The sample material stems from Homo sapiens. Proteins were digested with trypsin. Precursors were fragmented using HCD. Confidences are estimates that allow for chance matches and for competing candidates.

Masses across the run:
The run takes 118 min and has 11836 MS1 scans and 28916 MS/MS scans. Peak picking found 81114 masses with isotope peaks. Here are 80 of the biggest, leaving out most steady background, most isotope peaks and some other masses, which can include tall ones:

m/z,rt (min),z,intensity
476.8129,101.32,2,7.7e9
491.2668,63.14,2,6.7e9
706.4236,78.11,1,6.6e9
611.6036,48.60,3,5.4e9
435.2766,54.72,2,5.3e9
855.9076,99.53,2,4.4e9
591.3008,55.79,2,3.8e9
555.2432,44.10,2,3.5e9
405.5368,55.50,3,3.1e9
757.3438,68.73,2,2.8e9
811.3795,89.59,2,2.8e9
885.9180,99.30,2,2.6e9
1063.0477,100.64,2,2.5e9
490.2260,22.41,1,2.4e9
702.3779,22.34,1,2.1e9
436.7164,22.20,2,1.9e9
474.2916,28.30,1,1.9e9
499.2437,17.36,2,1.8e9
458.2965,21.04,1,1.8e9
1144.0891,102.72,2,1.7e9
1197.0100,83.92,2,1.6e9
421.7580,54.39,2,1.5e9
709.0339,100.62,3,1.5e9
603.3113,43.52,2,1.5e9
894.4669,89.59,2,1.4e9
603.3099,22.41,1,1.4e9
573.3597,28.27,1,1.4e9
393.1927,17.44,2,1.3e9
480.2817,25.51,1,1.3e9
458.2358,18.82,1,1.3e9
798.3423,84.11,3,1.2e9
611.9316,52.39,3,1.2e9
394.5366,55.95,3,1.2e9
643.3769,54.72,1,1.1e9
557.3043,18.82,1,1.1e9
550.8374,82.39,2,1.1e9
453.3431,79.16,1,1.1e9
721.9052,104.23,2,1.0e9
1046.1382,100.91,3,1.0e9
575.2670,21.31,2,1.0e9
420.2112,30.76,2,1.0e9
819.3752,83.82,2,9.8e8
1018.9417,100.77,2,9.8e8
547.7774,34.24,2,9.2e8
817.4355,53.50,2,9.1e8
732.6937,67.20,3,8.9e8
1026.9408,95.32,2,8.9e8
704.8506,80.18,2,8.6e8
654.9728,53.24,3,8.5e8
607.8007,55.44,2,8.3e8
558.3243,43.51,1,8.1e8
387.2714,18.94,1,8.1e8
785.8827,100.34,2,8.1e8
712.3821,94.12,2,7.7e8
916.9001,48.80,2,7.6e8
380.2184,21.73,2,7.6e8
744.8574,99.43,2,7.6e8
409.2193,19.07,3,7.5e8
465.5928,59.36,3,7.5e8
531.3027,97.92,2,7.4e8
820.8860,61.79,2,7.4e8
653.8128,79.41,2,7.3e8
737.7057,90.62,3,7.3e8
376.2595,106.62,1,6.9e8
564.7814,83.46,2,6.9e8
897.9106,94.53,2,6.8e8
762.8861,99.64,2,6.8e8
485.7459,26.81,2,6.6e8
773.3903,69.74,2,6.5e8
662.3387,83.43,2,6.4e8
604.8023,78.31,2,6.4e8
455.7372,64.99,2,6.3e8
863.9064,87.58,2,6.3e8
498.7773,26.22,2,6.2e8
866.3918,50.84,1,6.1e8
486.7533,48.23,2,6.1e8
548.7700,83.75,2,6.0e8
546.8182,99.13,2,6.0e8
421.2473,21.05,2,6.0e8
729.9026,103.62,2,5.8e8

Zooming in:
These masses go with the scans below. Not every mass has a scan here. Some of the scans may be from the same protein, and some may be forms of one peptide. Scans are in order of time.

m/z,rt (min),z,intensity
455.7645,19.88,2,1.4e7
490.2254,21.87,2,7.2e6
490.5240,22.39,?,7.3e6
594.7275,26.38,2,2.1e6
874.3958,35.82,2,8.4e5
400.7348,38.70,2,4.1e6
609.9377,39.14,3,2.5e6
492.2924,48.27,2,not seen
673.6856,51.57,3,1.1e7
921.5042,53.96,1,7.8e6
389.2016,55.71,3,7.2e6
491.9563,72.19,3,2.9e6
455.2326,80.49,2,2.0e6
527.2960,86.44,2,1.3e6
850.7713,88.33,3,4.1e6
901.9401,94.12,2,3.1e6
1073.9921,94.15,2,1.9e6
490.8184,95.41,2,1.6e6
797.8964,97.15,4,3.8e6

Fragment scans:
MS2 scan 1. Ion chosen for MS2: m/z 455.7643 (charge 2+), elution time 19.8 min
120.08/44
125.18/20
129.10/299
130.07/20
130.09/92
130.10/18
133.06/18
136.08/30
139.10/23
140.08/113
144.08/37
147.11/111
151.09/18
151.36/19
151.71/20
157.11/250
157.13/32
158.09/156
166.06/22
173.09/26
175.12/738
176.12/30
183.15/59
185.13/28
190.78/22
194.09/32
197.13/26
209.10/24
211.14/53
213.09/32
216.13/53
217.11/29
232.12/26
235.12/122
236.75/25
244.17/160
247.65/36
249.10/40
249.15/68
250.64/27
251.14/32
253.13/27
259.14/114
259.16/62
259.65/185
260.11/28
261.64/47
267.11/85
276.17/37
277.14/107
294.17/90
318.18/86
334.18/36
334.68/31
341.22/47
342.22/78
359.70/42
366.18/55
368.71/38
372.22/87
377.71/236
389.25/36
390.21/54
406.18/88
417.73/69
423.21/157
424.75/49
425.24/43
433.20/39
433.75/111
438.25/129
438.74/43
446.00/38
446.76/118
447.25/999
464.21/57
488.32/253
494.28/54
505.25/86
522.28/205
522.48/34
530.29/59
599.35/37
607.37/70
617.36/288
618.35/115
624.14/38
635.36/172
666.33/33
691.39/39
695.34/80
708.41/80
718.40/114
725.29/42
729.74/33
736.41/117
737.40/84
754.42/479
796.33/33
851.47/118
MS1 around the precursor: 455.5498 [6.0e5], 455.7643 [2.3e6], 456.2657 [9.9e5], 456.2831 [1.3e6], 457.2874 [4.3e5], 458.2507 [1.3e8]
Top hit: RHEVLTR (almost certain, 99%)
From: Rab-like protein 3 (RABL3, Q5HYI8)
Interpreted peaks: 175.12 y1 +R | 276.17 y2 +T | 389.25 y3 +L | 488.32 y4 +V | 617.36 y5 +E | 754.42 y6 +H | 377.71 y6^2+ | 294.17 b2 +RH | 423.21 b3 +E | 522.28 b4 +V | 261.64 b4^2+ | 635.36 b5 +L | 318.18 b5^2+ | 736.41 b6 +T | 368.71 b6^2+ | 157.11 y1-H2O | 158.09 y1-NH3 | 259.14 y2-NH3 | 372.22 y3-NH3 | 599.35 y5-H2O | 277.14 b2-NH3 | 406.18 b3-NH3 | 505.25 b4-NH3 | 253.13 b4-NH3^2+ | 718.40 b6-H2O | 359.70 b6-H2O^2+ | 494.28 a4 | 607.37 a5 | 708.41 a6 | 446.76 prec-H2O^2+ | 447.25 prec-NH3^2+ | 249.10 int HE-H2O | 267.11 int HE | 366.18 int HEV | 176.12 y1 isotope

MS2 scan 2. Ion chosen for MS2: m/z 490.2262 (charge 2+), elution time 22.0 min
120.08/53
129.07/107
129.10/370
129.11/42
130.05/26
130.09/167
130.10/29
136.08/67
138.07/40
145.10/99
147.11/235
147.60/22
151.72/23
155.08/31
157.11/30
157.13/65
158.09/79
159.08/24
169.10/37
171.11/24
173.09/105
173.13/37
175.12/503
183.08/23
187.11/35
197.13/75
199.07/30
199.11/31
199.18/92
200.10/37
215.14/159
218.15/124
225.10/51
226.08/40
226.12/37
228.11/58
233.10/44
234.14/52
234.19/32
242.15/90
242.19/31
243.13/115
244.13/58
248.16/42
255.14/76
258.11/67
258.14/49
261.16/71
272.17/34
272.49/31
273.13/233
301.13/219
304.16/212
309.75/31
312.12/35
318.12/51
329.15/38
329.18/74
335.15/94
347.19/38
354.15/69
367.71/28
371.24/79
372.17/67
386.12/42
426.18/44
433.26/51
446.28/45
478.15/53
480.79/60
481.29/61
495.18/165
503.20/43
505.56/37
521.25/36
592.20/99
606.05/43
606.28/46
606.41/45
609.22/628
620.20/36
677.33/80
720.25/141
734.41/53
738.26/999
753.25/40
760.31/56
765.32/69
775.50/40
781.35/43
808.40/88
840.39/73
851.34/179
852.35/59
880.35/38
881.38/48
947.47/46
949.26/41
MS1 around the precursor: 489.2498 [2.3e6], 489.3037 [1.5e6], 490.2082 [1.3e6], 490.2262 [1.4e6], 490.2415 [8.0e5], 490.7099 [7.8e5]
Top hit: no peptide assigned

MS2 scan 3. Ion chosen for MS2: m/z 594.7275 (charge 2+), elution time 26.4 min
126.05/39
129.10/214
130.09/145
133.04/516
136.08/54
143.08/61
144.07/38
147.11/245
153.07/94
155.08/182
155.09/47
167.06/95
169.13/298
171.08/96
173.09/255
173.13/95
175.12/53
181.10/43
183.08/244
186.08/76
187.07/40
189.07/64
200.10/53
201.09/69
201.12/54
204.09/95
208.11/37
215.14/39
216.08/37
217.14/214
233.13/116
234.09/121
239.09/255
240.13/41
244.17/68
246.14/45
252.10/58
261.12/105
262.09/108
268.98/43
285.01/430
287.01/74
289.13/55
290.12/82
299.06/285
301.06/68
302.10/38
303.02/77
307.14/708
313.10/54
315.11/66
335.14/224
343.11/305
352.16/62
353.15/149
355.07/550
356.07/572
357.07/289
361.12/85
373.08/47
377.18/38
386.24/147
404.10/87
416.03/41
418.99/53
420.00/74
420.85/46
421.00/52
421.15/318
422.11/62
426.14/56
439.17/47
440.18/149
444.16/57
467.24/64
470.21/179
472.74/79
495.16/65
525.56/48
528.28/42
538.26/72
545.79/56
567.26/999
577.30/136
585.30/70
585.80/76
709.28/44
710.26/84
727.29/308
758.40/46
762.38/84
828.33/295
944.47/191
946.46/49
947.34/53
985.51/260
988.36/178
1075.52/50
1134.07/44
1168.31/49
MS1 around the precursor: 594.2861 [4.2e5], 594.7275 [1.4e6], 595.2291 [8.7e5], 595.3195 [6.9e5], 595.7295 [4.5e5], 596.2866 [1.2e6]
Top hit: EAC(cam)TC(cam)PYC(cam)K (almost certain, 99%)
From: Transcription factor Sp1 (SP1, P08047)
Interpreted peaks: 147.11 y1 +K | 307.14 y2 +C(cam) | 470.21 y3 +Y | 567.26 y4 +P | 727.29 y5 +C(cam) | 828.33 y6 +T | 988.36 y7 +C(cam) | 201.09 b2 +EA | 361.12 b3 +C(cam) | 129.10 y1-H2O | 130.09 y1-NH3 | 289.13 y2-H2O | 290.12 y2-NH3 | 710.26 y5-NH3 | 183.08 b2-H2O | 343.11 b3-H2O | 444.16 b4-H2O | 173.09 a2 | 404.10 int C(cam)TC(cam)-H2O | 421.15 int C(cam)PY | 422.11 int C(cam)TC(cam) | 133.04 immonium C(cam) | 136.08 immonium Y

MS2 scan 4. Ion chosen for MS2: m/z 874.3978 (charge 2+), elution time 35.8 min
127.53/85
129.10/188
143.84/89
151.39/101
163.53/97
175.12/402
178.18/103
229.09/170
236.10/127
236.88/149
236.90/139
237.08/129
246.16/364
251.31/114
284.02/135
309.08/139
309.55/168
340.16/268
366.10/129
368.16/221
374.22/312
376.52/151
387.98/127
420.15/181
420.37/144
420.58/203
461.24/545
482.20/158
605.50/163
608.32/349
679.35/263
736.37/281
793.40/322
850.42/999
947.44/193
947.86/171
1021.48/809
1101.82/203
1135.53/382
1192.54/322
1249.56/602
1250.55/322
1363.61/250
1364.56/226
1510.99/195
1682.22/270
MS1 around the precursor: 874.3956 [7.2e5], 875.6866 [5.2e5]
Top hit: GVGGNNGGNGNGGGAFSQAR (almost certain, 99%)
From: Transcription factor Sp1 (SP1, P08047)
Interpreted peaks: 175.12 y1 +R | 246.16 y2 +A | 374.22 y3 +Q | 461.24 y4 +S | 608.32 y5 +F | 679.35 y6 +A | 736.37 y7 +G | 793.40 y8 +G | 850.42 y9 +G | 1021.48 y11 +GN | 1135.53 y12 +N | 1192.54 y13 +G | 1249.56 y14 +G | 1363.61 y15 +N | 947.44 y10-NH3 | 368.16 b5-NH3 | 482.20 b6-NH3 | 129.10 a2 | 229.09 int NN

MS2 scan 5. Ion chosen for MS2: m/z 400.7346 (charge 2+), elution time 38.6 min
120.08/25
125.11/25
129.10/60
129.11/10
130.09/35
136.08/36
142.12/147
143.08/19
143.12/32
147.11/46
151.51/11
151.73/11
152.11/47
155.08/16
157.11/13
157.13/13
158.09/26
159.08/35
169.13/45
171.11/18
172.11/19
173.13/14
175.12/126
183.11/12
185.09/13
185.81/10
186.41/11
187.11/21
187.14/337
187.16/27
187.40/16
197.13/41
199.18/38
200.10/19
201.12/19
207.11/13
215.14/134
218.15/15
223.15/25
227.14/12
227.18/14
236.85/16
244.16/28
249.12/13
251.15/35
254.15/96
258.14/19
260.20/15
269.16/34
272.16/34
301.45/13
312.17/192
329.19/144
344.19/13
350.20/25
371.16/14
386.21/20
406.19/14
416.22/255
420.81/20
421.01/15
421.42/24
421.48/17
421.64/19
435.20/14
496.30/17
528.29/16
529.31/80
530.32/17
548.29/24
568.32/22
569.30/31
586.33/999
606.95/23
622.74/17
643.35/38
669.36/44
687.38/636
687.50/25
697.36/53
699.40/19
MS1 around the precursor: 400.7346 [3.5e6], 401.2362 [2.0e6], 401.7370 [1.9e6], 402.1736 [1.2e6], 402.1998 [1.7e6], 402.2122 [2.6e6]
Top hit: ITGLSPGR (almost certain, 99%)
From: Protein spinster homolog 1 (SPNS1, Q9H2V7)
Interpreted peaks: 175.12 y1 +R | 329.19 y3 +PG | 416.22 y4 +S | 529.31 y5 +L | 586.33 y6 +G | 687.38 y7 +T | 344.19 y7^2+ | 215.14 b2 +IT | 272.16 b3 +G | 157.11 y1-H2O | 158.09 y1-NH3 | 312.17 y3-NH3 | 200.10 y4-NH3^2+ | 568.32 y6-H2O | 569.30 y6-NH3 | 669.36 y7-H2O | 197.13 b2-H2O | 254.15 b3-H2O | 187.14 a2 | 244.16 a3 | 143.12 int GL-CO | 155.08 int PG | 159.08 int TG | 171.11 int GL | 173.13 int LS-CO | 183.11 int LS-H2O | 185.09 int SP | 201.12 int LS | 258.14 int GLS

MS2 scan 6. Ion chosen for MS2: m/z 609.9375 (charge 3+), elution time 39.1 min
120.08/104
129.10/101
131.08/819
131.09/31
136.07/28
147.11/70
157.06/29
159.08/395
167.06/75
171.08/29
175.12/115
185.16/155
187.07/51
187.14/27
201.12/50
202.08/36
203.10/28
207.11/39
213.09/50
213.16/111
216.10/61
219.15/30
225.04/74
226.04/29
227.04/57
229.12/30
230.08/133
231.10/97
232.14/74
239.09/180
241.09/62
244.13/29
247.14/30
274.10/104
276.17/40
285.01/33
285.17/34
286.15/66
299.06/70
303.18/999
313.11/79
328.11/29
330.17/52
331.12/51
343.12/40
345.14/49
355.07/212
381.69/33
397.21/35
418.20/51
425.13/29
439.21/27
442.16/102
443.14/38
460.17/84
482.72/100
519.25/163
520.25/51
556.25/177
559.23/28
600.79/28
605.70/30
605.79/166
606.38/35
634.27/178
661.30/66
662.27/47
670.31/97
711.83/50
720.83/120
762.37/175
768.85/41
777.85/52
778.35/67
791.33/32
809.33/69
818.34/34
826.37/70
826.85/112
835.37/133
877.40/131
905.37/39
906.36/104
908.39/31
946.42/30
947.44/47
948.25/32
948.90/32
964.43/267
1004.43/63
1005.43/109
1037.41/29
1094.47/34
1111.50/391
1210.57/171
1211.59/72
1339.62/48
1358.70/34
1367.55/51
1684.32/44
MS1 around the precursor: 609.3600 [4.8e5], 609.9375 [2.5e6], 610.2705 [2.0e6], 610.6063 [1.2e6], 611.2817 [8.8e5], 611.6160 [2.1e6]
Top hit: SADNTEVFSDKDTDQR (almost certain, 99%)
From: Doublesex- and mab-3-related transcription factor 3 (DMRT3, Q9NQL9)
Interpreted peaks: 175.12 y1 +R | 303.18 y2 +Q | 418.20 y3 +D | 519.25 y4 +T | 634.27 y5 +D | 762.37 y6 +K | 381.69 y6^2+ | 877.40 y7 +D | 439.21 y7^2+ | 964.43 y8 +S | 482.72 y8^2+ | 1111.50 y9 +F | 556.25 y9^2+ | 1210.57 y10 +V | 605.79 y10^2+ | 1339.62 y11 +E | 670.31 y11^2+ | 720.83 y12^2+ +T | 777.85 y13^2+ +N | 835.37 y14^2+ +D | 159.08 b2 +SA | 274.10 b3 +D | 285.17 y2-H2O | 286.15 y2-NH3 | 946.42 y8-H2O | 1094.47 y9-NH3 | 661.30 y11-H2O^2+ | 711.83 y12-H2O^2+ | 768.85 y13-H2O^2+ | 826.37 y14-H2O^2+ | 826.85 y14-NH3^2+ | 818.34 b15-H2O^2+ | 131.08 a2 | 187.07 int AD | 201.12 int EV-CO | 202.08 int DN-CO | 203.10 int TE-CO | 213.09 int TE-H2O | 216.10 int NT | 219.15 int VF-CO | 229.12 int EV | 230.08 int DN | 231.10 int TE | 244.13 int DK | 247.14 int VF | 313.11 int DNT-H2O | 330.17 int TEV | 331.12 int DNT | 345.14 int NTE | 460.17 int DNTE | 120.08 immonium F | 778.35 y13^2+ isotope

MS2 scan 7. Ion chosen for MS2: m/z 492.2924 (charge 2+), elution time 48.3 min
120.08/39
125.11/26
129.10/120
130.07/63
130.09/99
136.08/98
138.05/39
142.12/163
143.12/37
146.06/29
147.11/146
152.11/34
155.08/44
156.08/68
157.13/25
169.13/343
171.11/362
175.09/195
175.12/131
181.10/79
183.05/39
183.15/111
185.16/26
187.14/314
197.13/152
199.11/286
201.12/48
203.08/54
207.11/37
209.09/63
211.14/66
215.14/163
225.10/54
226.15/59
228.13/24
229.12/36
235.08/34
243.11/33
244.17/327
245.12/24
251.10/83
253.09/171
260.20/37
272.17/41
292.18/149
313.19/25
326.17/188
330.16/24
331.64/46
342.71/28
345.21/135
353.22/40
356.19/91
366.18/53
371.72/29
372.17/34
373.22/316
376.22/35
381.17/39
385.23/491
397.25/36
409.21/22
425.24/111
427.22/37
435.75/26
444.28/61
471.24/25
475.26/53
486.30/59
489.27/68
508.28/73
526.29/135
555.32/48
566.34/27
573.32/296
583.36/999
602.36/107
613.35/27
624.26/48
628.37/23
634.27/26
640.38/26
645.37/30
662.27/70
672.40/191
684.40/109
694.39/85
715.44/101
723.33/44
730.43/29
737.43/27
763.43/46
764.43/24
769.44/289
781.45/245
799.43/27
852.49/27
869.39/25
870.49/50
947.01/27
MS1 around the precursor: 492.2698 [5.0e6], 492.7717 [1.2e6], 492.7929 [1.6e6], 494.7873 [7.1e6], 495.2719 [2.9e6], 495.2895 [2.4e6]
Top hit: ITPVEVTPK (almost certain, 99%)
From: Peroxisomal ATPase PEX1 (PEX1, O43933)
Interpreted peaks: 147.11 y1 +K | 244.17 y2 +P | 345.21 y3 +T | 444.28 y4 +V | 573.32 y5 +E | 672.40 y6 +V | 769.44 y7 +P | 385.23 y7^2+ | 870.49 y8 +T | 435.75 y8^2+ | 215.14 b2 +IT | 129.10 y1-H2O | 130.09 y1-NH3 | 226.15 y2-H2O | 555.32 y5-H2O | 376.22 y7-H2O^2+ | 852.49 y8-H2O | 197.13 b2-H2O | 187.14 a2 | 326.17 int PVE | 330.16 int EVT | 425.24 int PVEV | 427.22 int TPVE | 526.29 int PVEVT
Probably co-isolated: MAPTPIPTR/2 at m/z 492.27, with 175.12 y1 | 203.08 b2 | 373.22 y3 | 486.30 y4 | 583.36 y5 | 684.40 y6 | 781.45 y7

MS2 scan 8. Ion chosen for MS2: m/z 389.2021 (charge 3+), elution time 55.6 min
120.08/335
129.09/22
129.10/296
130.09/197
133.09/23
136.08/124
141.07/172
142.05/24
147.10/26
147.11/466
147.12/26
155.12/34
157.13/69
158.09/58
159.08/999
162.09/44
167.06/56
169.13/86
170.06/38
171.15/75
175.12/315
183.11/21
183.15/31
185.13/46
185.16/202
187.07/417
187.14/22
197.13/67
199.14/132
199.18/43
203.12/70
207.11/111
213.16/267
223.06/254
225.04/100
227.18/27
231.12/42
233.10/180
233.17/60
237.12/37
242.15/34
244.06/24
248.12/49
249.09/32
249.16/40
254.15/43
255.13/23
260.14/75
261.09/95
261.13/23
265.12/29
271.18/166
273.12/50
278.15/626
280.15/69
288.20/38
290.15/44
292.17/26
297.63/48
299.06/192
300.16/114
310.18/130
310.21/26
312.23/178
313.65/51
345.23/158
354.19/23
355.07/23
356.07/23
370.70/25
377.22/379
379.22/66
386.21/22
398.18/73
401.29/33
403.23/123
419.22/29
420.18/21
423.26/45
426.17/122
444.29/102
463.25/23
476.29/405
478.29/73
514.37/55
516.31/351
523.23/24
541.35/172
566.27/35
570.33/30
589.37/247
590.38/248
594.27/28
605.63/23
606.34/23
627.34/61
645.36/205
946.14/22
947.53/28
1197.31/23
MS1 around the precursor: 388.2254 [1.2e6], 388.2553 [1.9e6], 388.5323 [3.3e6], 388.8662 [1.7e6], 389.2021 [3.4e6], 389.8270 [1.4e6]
Top hit: EMFLEDILR (highly likely, 90%)
From: 3'-5' RNA helicase YTHDC2 (YTHDC2, Q9H6S0)
Interpreted peaks: 175.12 y1 +R | 288.20 y2 +L | 401.29 y3 +I | 516.31 y4 +D | 645.36 y5 +E | 261.09 b2 +EM | 158.09 y1-NH3 | 271.18 y2-NH3 | 627.34 y5-H2O | 233.10 a2 | 120.08 immonium F

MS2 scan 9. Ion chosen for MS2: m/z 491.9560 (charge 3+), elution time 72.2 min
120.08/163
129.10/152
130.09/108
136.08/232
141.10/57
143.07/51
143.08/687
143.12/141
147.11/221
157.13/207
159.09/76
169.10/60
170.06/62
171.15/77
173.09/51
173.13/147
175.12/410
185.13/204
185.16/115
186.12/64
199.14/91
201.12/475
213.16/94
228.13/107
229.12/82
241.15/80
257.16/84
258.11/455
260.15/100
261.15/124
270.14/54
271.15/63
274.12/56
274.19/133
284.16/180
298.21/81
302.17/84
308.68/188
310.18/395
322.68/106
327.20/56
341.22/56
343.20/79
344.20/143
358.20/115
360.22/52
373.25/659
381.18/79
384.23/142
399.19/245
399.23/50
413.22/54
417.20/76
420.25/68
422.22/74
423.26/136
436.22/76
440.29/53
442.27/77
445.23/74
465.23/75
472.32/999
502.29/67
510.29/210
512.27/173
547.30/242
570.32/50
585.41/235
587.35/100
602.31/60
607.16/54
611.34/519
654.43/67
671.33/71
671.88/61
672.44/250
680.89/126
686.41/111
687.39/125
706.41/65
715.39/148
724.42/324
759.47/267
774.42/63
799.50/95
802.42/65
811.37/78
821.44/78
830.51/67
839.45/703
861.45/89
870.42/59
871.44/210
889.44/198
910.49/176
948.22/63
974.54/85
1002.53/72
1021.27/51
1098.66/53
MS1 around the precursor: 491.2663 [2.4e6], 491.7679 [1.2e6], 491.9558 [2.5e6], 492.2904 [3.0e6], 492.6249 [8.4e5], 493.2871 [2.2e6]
Top hit: LNRYPASSLVVVR (almost certain, 99%)
From: Transmembrane protein 59 (TMEM59, Q9BXS4)
Interpreted peaks: 175.12 y1 +R | 274.19 y2 +V | 373.25 y3 +V | 472.32 y4 +V | 585.41 y5 +L | 672.44 y6 +S | 759.47 y7 +S | 830.51 y8 +A | 680.89 y12^2+ | 228.13 b2 +LN | 384.23 b3 +R | 547.30 b4 +Y | 322.68 b5^2+ +P | 715.39 b6 +A | 358.20 b6^2+ | 802.42 b7 +S | 889.44 b8 +S | 445.23 b8^2+ | 1002.53 b9 +L | 257.16 y2-NH3 | 654.43 y6-H2O | 671.88 y12-H2O^2+ | 871.44 b8-H2O | 436.22 b8-H2O^2+ | 687.39 a6 | 774.42 a7 | 861.45 a8 | 974.54 a9 | 298.21 int VVV | 136.08 immonium Y

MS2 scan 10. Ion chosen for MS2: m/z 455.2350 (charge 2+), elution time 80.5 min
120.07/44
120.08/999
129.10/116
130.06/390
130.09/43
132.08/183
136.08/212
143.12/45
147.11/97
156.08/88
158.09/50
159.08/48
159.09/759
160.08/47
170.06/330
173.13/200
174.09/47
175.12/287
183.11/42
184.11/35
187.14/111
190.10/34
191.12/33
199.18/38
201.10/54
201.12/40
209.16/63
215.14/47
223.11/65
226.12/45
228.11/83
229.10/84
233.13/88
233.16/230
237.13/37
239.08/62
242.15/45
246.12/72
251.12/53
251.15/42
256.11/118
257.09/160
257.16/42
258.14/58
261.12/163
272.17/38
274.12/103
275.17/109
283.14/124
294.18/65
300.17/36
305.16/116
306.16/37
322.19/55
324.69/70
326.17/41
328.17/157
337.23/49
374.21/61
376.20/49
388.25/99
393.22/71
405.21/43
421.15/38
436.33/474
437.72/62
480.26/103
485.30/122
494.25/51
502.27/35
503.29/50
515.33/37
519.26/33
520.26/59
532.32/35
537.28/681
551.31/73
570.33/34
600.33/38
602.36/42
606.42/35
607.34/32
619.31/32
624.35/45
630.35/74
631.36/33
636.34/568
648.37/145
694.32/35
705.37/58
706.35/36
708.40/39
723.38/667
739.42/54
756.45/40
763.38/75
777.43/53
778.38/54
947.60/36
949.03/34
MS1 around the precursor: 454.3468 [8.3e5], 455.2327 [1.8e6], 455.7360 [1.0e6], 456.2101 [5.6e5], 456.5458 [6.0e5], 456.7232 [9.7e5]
Top hit: WSVGSAFR (highly likely, 90%)
From: Doublesex- and mab-3-related transcription factor 3 (DMRT3, Q9NQL9)
Interpreted peaks: 175.12 y1 +R | 322.19 y2 +F | 393.22 y3 +A | 480.26 y4 +S | 537.28 y5 +G | 636.34 y6 +V | 723.38 y7 +S | 274.12 b2 +WS | 158.09 y1-NH3 | 305.16 y2-NH3 | 376.20 y3-NH3 | 519.26 y5-H2O | 619.31 y6-NH3 | 705.37 y7-H2O | 706.35 y7-NH3 | 256.11 b2-H2O | 246.12 a2 | 120.08 immonium F | 159.09 immonium W

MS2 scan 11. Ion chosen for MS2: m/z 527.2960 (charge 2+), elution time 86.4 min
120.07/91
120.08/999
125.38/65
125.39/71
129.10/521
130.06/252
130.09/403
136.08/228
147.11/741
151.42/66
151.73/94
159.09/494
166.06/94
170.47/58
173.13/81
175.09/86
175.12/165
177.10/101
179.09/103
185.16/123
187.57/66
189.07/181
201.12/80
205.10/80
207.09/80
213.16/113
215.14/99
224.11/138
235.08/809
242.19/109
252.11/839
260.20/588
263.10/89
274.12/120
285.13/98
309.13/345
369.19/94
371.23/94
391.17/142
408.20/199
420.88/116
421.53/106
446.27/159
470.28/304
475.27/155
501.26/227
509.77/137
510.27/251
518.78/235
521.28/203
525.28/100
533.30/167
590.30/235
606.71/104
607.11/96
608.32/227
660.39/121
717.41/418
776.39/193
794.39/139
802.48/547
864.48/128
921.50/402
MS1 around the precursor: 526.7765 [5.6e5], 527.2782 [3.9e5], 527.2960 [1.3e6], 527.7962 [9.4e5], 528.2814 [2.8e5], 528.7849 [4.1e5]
Top hit: NHGVLSWLK (almost certain, 99%)
From: Doublesex- and mab-3-related transcription factor 3 (DMRT3, Q9NQL9)
Interpreted peaks: 147.11 y1 +K | 260.20 y2 +L | 446.27 y3 +W | 533.30 y4 +S | 802.48 y7 +GVL | 470.28 y8^2+ +H | 252.11 b2 +NH | 309.13 b3 +G | 408.20 b4 +V | 521.28 b5 +L | 608.32 b6 +S | 794.39 b7 +W | 129.10 y1-H2O | 130.09 y1-NH3 | 242.19 y2-H2O | 235.08 b2-NH3 | 391.17 b4-NH3 | 590.30 b6-H2O | 776.39 b7-H2O | 224.11 a2 | 518.78 prec-NH3^2+ | 173.13 int LS-CO | 185.16 int VL-CO | 201.12 int LS | 213.16 int VL | 274.12 int SW | 159.09 immonium W

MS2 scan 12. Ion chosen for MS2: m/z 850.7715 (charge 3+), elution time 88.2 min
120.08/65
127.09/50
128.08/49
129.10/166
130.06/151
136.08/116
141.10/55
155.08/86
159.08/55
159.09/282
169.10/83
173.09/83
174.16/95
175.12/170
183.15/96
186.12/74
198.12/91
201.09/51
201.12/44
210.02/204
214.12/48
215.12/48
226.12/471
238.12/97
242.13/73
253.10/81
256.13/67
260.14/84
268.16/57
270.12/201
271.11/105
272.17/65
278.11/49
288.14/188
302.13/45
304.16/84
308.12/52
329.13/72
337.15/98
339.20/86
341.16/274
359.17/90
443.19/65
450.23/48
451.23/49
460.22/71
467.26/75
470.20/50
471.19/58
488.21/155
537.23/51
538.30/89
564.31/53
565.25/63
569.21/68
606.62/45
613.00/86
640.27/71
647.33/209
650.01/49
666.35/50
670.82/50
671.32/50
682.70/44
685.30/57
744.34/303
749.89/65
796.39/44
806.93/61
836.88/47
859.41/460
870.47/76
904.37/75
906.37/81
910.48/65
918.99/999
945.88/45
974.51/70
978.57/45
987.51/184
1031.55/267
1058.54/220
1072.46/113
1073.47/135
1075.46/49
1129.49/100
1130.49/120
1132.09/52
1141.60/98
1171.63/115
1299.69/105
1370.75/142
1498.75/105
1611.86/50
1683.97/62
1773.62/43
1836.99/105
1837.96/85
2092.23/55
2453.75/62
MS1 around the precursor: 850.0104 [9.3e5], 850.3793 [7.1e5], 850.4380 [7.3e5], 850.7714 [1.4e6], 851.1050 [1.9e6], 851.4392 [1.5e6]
Top hit: WTAEPQPGALQAQLAKPDLTEER at M+1 (almost certain, 99%)
From: Doublesex- and mab-3-related transcription factor 3 (DMRT3, Q9NQL9)
Interpreted peaks: 175.12 y1 +R | 304.16 y2 +E | 647.33 y5 +LTE | 859.41 y7 +PD | 987.51 y8 +K | 1058.54 y9 +A | 1171.63 y10 +L | 1299.69 y11 +Q | 1370.75 y12 +A | 749.89 y13^2+ +Q | 1611.86 y14 +L | 870.47 y16^2+ +GA | 1836.99 y17 +P | 918.99 y17^2+ | 1031.55 y19^2+ +PQ | 288.14 b2 +WT | 359.17 b3 +A | 488.21 b4 +E | 744.34 y6-H2O | 910.48 y17-NH3^2+ | 974.51 y18-NH3^2+ | 270.12 b2-H2O | 341.16 b3-H2O | 470.20 b4-H2O | 260.14 a2 | 460.22 a4 | 127.09 int PG-CO | 155.08 int PG | 173.09 int TA | 198.12 int PQ-CO | 201.09 int AE | 226.12 int PQ | 302.13 int TAE | 339.20 int PGAL | 451.23 int PQPGA | 467.26 int PGALQ | 538.30 int PGALQA | 564.31 int PQPGAL | 685.30 int PDLTEE | 159.09 immonium W

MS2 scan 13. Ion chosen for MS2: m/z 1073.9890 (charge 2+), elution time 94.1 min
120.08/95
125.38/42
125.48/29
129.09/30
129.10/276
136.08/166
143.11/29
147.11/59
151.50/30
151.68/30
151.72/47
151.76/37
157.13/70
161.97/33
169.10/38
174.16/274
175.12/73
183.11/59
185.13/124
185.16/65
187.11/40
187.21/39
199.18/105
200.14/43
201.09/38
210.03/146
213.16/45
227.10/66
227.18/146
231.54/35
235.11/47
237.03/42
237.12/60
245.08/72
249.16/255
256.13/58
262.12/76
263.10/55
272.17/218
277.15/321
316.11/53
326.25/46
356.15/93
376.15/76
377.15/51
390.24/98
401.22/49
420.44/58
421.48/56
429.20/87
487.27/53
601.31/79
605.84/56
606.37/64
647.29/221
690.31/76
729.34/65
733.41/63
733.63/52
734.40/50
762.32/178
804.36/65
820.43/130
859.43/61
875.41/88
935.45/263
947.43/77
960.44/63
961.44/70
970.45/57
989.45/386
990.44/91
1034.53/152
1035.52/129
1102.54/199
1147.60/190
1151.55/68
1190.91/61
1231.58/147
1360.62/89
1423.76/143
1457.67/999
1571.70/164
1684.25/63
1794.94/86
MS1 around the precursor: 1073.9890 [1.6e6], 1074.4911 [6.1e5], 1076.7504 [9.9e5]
Top hit: LAEDFNPEEINLDC(cam)TNPR (almost certain, 99%)
From: Rab-like protein 3 (RABL3, Q5HYI8)
Interpreted peaks: 175.12 y1 +R | 272.17 y2 +P | 487.27 y4 +TN | 647.29 y5 +C(cam) | 762.32 y6 +D | 875.41 y7 +L | 989.45 y8 +N | 1102.54 y9 +I | 1231.58 y10 +E | 1360.62 y11 +E | 1457.67 y12 +P | 729.34 y12^2+ | 1571.70 y13 +N | 185.13 b2 +LA | 429.20 b4 +ED | 690.31 b6 +FN | 157.13 a2 | 316.11 int AED | 356.15 int PEE | 377.15 int DFN | 120.08 immonium F

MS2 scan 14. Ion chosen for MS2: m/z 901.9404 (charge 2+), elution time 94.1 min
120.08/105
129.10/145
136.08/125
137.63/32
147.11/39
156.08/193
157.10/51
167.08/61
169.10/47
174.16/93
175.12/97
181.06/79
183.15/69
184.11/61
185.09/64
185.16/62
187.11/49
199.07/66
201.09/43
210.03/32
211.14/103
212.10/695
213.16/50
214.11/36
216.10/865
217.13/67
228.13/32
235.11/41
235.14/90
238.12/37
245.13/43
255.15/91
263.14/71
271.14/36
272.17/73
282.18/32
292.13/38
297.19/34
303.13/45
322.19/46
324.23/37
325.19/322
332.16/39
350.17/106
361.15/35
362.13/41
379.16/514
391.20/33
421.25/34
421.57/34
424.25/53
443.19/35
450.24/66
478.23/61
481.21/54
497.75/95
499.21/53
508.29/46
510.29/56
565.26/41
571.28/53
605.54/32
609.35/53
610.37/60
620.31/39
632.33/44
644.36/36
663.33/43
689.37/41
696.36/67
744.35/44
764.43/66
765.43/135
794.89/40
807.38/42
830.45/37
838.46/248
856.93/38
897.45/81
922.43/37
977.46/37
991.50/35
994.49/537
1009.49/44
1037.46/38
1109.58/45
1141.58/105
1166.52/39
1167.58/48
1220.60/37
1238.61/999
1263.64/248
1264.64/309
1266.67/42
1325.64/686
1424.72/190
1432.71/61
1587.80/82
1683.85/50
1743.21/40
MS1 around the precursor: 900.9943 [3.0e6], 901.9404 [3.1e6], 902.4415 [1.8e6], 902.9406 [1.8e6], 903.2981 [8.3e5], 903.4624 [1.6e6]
Top hit: SQYVSPFPSNSTSVFR (almost certain, 99%)
From: Doublesex- and mab-3-related transcription factor 3 (DMRT3, Q9NQL9)
Interpreted peaks: 175.12 y1 +R | 322.19 y2 +F | 421.25 y3 +V | 508.29 y4 +S | 696.36 y6 +ST | 897.45 y8 +SN | 994.49 y9 +P | 497.75 y9^2+ | 571.28 y10^2+ +F | 1238.61 y11 +P | 1325.64 y12 +S | 663.33 y12^2+ | 1424.72 y13 +V | 216.10 b2 +SQ | 379.16 b3 +Y | 478.23 b4 +V | 565.26 b5 +S | 977.46 y9-NH3 | 1220.60 y11-H2O | 199.07 b2-NH3 | 361.15 b3-H2O | 362.13 b3-NH3 | 450.24 a4 | 157.10 int SP-CO | 167.08 int SP-H2O | 169.10 int VS-H2O | 185.09 int SP | 187.11 int VS | 217.13 int PF-CO | 235.14 int YV-CO | 245.13 int PF | 263.14 int YV | 292.13 int QY | 303.13 int NST | 332.16 int SPF | 350.17 int YVS | 391.20 int QYV | 120.08 immonium F | 136.08 immonium Y

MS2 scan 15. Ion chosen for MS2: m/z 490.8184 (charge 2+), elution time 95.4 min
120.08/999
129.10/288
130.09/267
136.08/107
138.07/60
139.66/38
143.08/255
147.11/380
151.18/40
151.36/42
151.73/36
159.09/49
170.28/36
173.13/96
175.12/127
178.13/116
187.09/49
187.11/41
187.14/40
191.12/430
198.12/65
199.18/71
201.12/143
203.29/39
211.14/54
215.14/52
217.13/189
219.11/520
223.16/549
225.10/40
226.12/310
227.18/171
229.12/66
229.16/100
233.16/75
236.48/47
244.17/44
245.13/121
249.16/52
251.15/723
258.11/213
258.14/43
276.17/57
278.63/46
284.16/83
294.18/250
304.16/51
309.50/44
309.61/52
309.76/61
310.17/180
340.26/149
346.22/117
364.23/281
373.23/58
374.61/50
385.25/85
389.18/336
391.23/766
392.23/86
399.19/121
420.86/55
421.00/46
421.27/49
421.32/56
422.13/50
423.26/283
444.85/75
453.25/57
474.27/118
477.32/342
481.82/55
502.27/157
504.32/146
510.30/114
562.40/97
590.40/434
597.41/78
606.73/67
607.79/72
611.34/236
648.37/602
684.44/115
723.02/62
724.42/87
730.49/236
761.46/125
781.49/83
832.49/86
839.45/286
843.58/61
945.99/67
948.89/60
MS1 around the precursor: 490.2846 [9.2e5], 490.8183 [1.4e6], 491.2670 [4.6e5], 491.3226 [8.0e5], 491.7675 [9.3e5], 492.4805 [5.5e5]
Top hit: HLIILPFK (almost certain, 99%)
From: Lysosomal cholesterol signaling protein (GPR155, Q7Z3F1)
Interpreted peaks: 147.11 y1 +K | 294.18 y2 +F | 391.23 y3 +P | 504.32 y4 +L | 730.49 y6 +II | 843.58 y7 +L | 251.15 b2 +HL | 364.23 b3 +I | 477.32 b4 +I | 590.40 b5 +L | 129.10 y1-H2O | 130.09 y1-NH3 | 276.17 y2-H2O | 373.23 y3-H2O | 346.22 b3-H2O | 223.16 a2 | 562.40 a5 | 340.26 int LII | 120.08 immonium F

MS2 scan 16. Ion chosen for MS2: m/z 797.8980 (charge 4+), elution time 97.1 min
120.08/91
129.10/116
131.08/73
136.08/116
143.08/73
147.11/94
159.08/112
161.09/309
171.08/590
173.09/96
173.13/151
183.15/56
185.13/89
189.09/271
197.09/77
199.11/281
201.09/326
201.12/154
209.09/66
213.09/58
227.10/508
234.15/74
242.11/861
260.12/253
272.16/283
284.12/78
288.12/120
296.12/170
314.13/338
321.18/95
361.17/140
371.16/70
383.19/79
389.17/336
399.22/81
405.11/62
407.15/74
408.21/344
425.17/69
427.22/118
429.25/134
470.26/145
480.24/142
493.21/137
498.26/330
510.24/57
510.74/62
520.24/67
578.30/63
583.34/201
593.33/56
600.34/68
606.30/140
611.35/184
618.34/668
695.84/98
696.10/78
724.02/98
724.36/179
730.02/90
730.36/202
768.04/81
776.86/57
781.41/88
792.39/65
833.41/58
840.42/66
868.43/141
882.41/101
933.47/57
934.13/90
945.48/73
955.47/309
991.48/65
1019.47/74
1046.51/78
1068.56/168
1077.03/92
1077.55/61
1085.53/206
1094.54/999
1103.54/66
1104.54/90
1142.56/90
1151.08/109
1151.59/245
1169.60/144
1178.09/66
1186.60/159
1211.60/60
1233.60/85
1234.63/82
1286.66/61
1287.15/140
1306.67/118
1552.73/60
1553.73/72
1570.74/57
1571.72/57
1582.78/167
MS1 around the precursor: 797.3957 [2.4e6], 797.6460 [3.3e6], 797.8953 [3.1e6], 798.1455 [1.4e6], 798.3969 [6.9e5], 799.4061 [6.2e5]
Top hit: TSAEPESLALPSNGHIFEHTLSSYPISSSK at M+2 (almost certain, 99%)
From: Doublesex- and mab-3-related transcription factor 3 (DMRT3, Q9NQL9)
Interpreted peaks: 147.11 y1 +K | 234.15 y2 +S | 321.18 y3 +S | 161.09 y3^2+ | 408.21 y4 +S | 618.34 y6 +PI | 781.41 y7 +Y | 868.43 y8 +S | 955.47 y9 +S | 1068.56 y10 +L | 1169.60 y11 +T | 1306.67 y12 +H | 1582.78 y14 +FE | 945.48 y17^2+ +GHI | 1094.54 y20^2+ +PSN | 730.02 y20^3+ | 1151.08 y21^2+ +L | 1186.60 y22^2+ +A | 1286.66 y24^2+ +SL | 933.47 y26^3+ +PE | 189.09 b2 +TS | 260.12 b3 +A | 389.17 b4 +E | 129.10 y1-H2O | 600.34 y6-H2O | 1151.59 y11-H2O | 1085.53 y20-H2O^2+ | 1142.56 y21-NH3^2+ | 1178.09 y22-NH3^2+ | 1234.63 y23-NH3^2+ | 171.08 b2-H2O | 242.11 b3-H2O | 371.16 b4-H2O | 361.17 a4 | 131.08 int SA-CO | 159.08 int SA | 173.09 int AE-CO | 173.13 int SL-CO | 185.13 int LA | 199.11 int EP-CO | 201.09 int AE | 201.12 int SL | 209.09 int EP-H2O | 227.10 int EP | 272.16 int SLA | 288.12 int SAE | 296.12 int PES-H2O | 314.13 int PES | 427.22 int PESL | 493.21 int PSNGH | 498.26 int PESLA | 606.30 int PSNGHI | 120.08 immonium F | 136.08 immonium Y | 730.36 y20^3+ isotope | 1287.15 y24^2+ isotope

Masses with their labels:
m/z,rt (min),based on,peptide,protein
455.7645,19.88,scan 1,RHEVLTR,RABL3
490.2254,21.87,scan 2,unlabelled,-
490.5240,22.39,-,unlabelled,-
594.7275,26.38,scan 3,EAC(cam)TC(cam)PYC(cam)K,SP1
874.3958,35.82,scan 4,GVGGNNGGNGNGGGAFSQAR,SP1
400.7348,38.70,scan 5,ITGLSPGR,SPNS1
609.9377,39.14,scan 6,SADNTEVFSDKDTDQR,DMRT3
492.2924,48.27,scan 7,ITPVEVTPK,PEX1
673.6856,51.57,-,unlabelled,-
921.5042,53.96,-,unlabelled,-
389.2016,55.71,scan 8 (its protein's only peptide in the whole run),EMFLEDILR,YTHDC2 (rests on one peptide)
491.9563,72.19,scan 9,LNRYPASSLVVVR,TMEM59
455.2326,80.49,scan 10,WSVGSAFR,DMRT3
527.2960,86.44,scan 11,NHGVLSWLK,DMRT3
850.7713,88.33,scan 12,WTAEPQPGALQAQLAKPDLTEER at M+1,DMRT3
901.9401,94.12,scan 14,SQYVSPFPSNSTSVFR,DMRT3
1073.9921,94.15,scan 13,LAEDFNPEEINLDC(cam)TNPR,RABL3
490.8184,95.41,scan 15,HLIILPFK,GPR155
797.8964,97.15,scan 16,TSAEPESLALPSNGHIFEHTLSSYPISSSK at M+2,DMRT3

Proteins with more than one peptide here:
- Scans 1 and 13: 2 peptides of Rab-like protein 3 (RABL3, Q5HYI8). These scans cover residues 157-163 and 167-184 of its 236 residues.
- Scans 3 and 4: 2 peptides of Transcription factor Sp1 (SP1, P08047). These scans cover residues 20-39 and 602-610 of its 785 residues.
- Scans 6, 10, 11, 12, 14 and 16: 6 peptides of Doublesex- and mab-3-related transcription factor 3 (DMRT3, Q9NQL9). These scans cover residues 34-42, 135-157, 163-178, 298-335 and 405-420 of its 472 residues.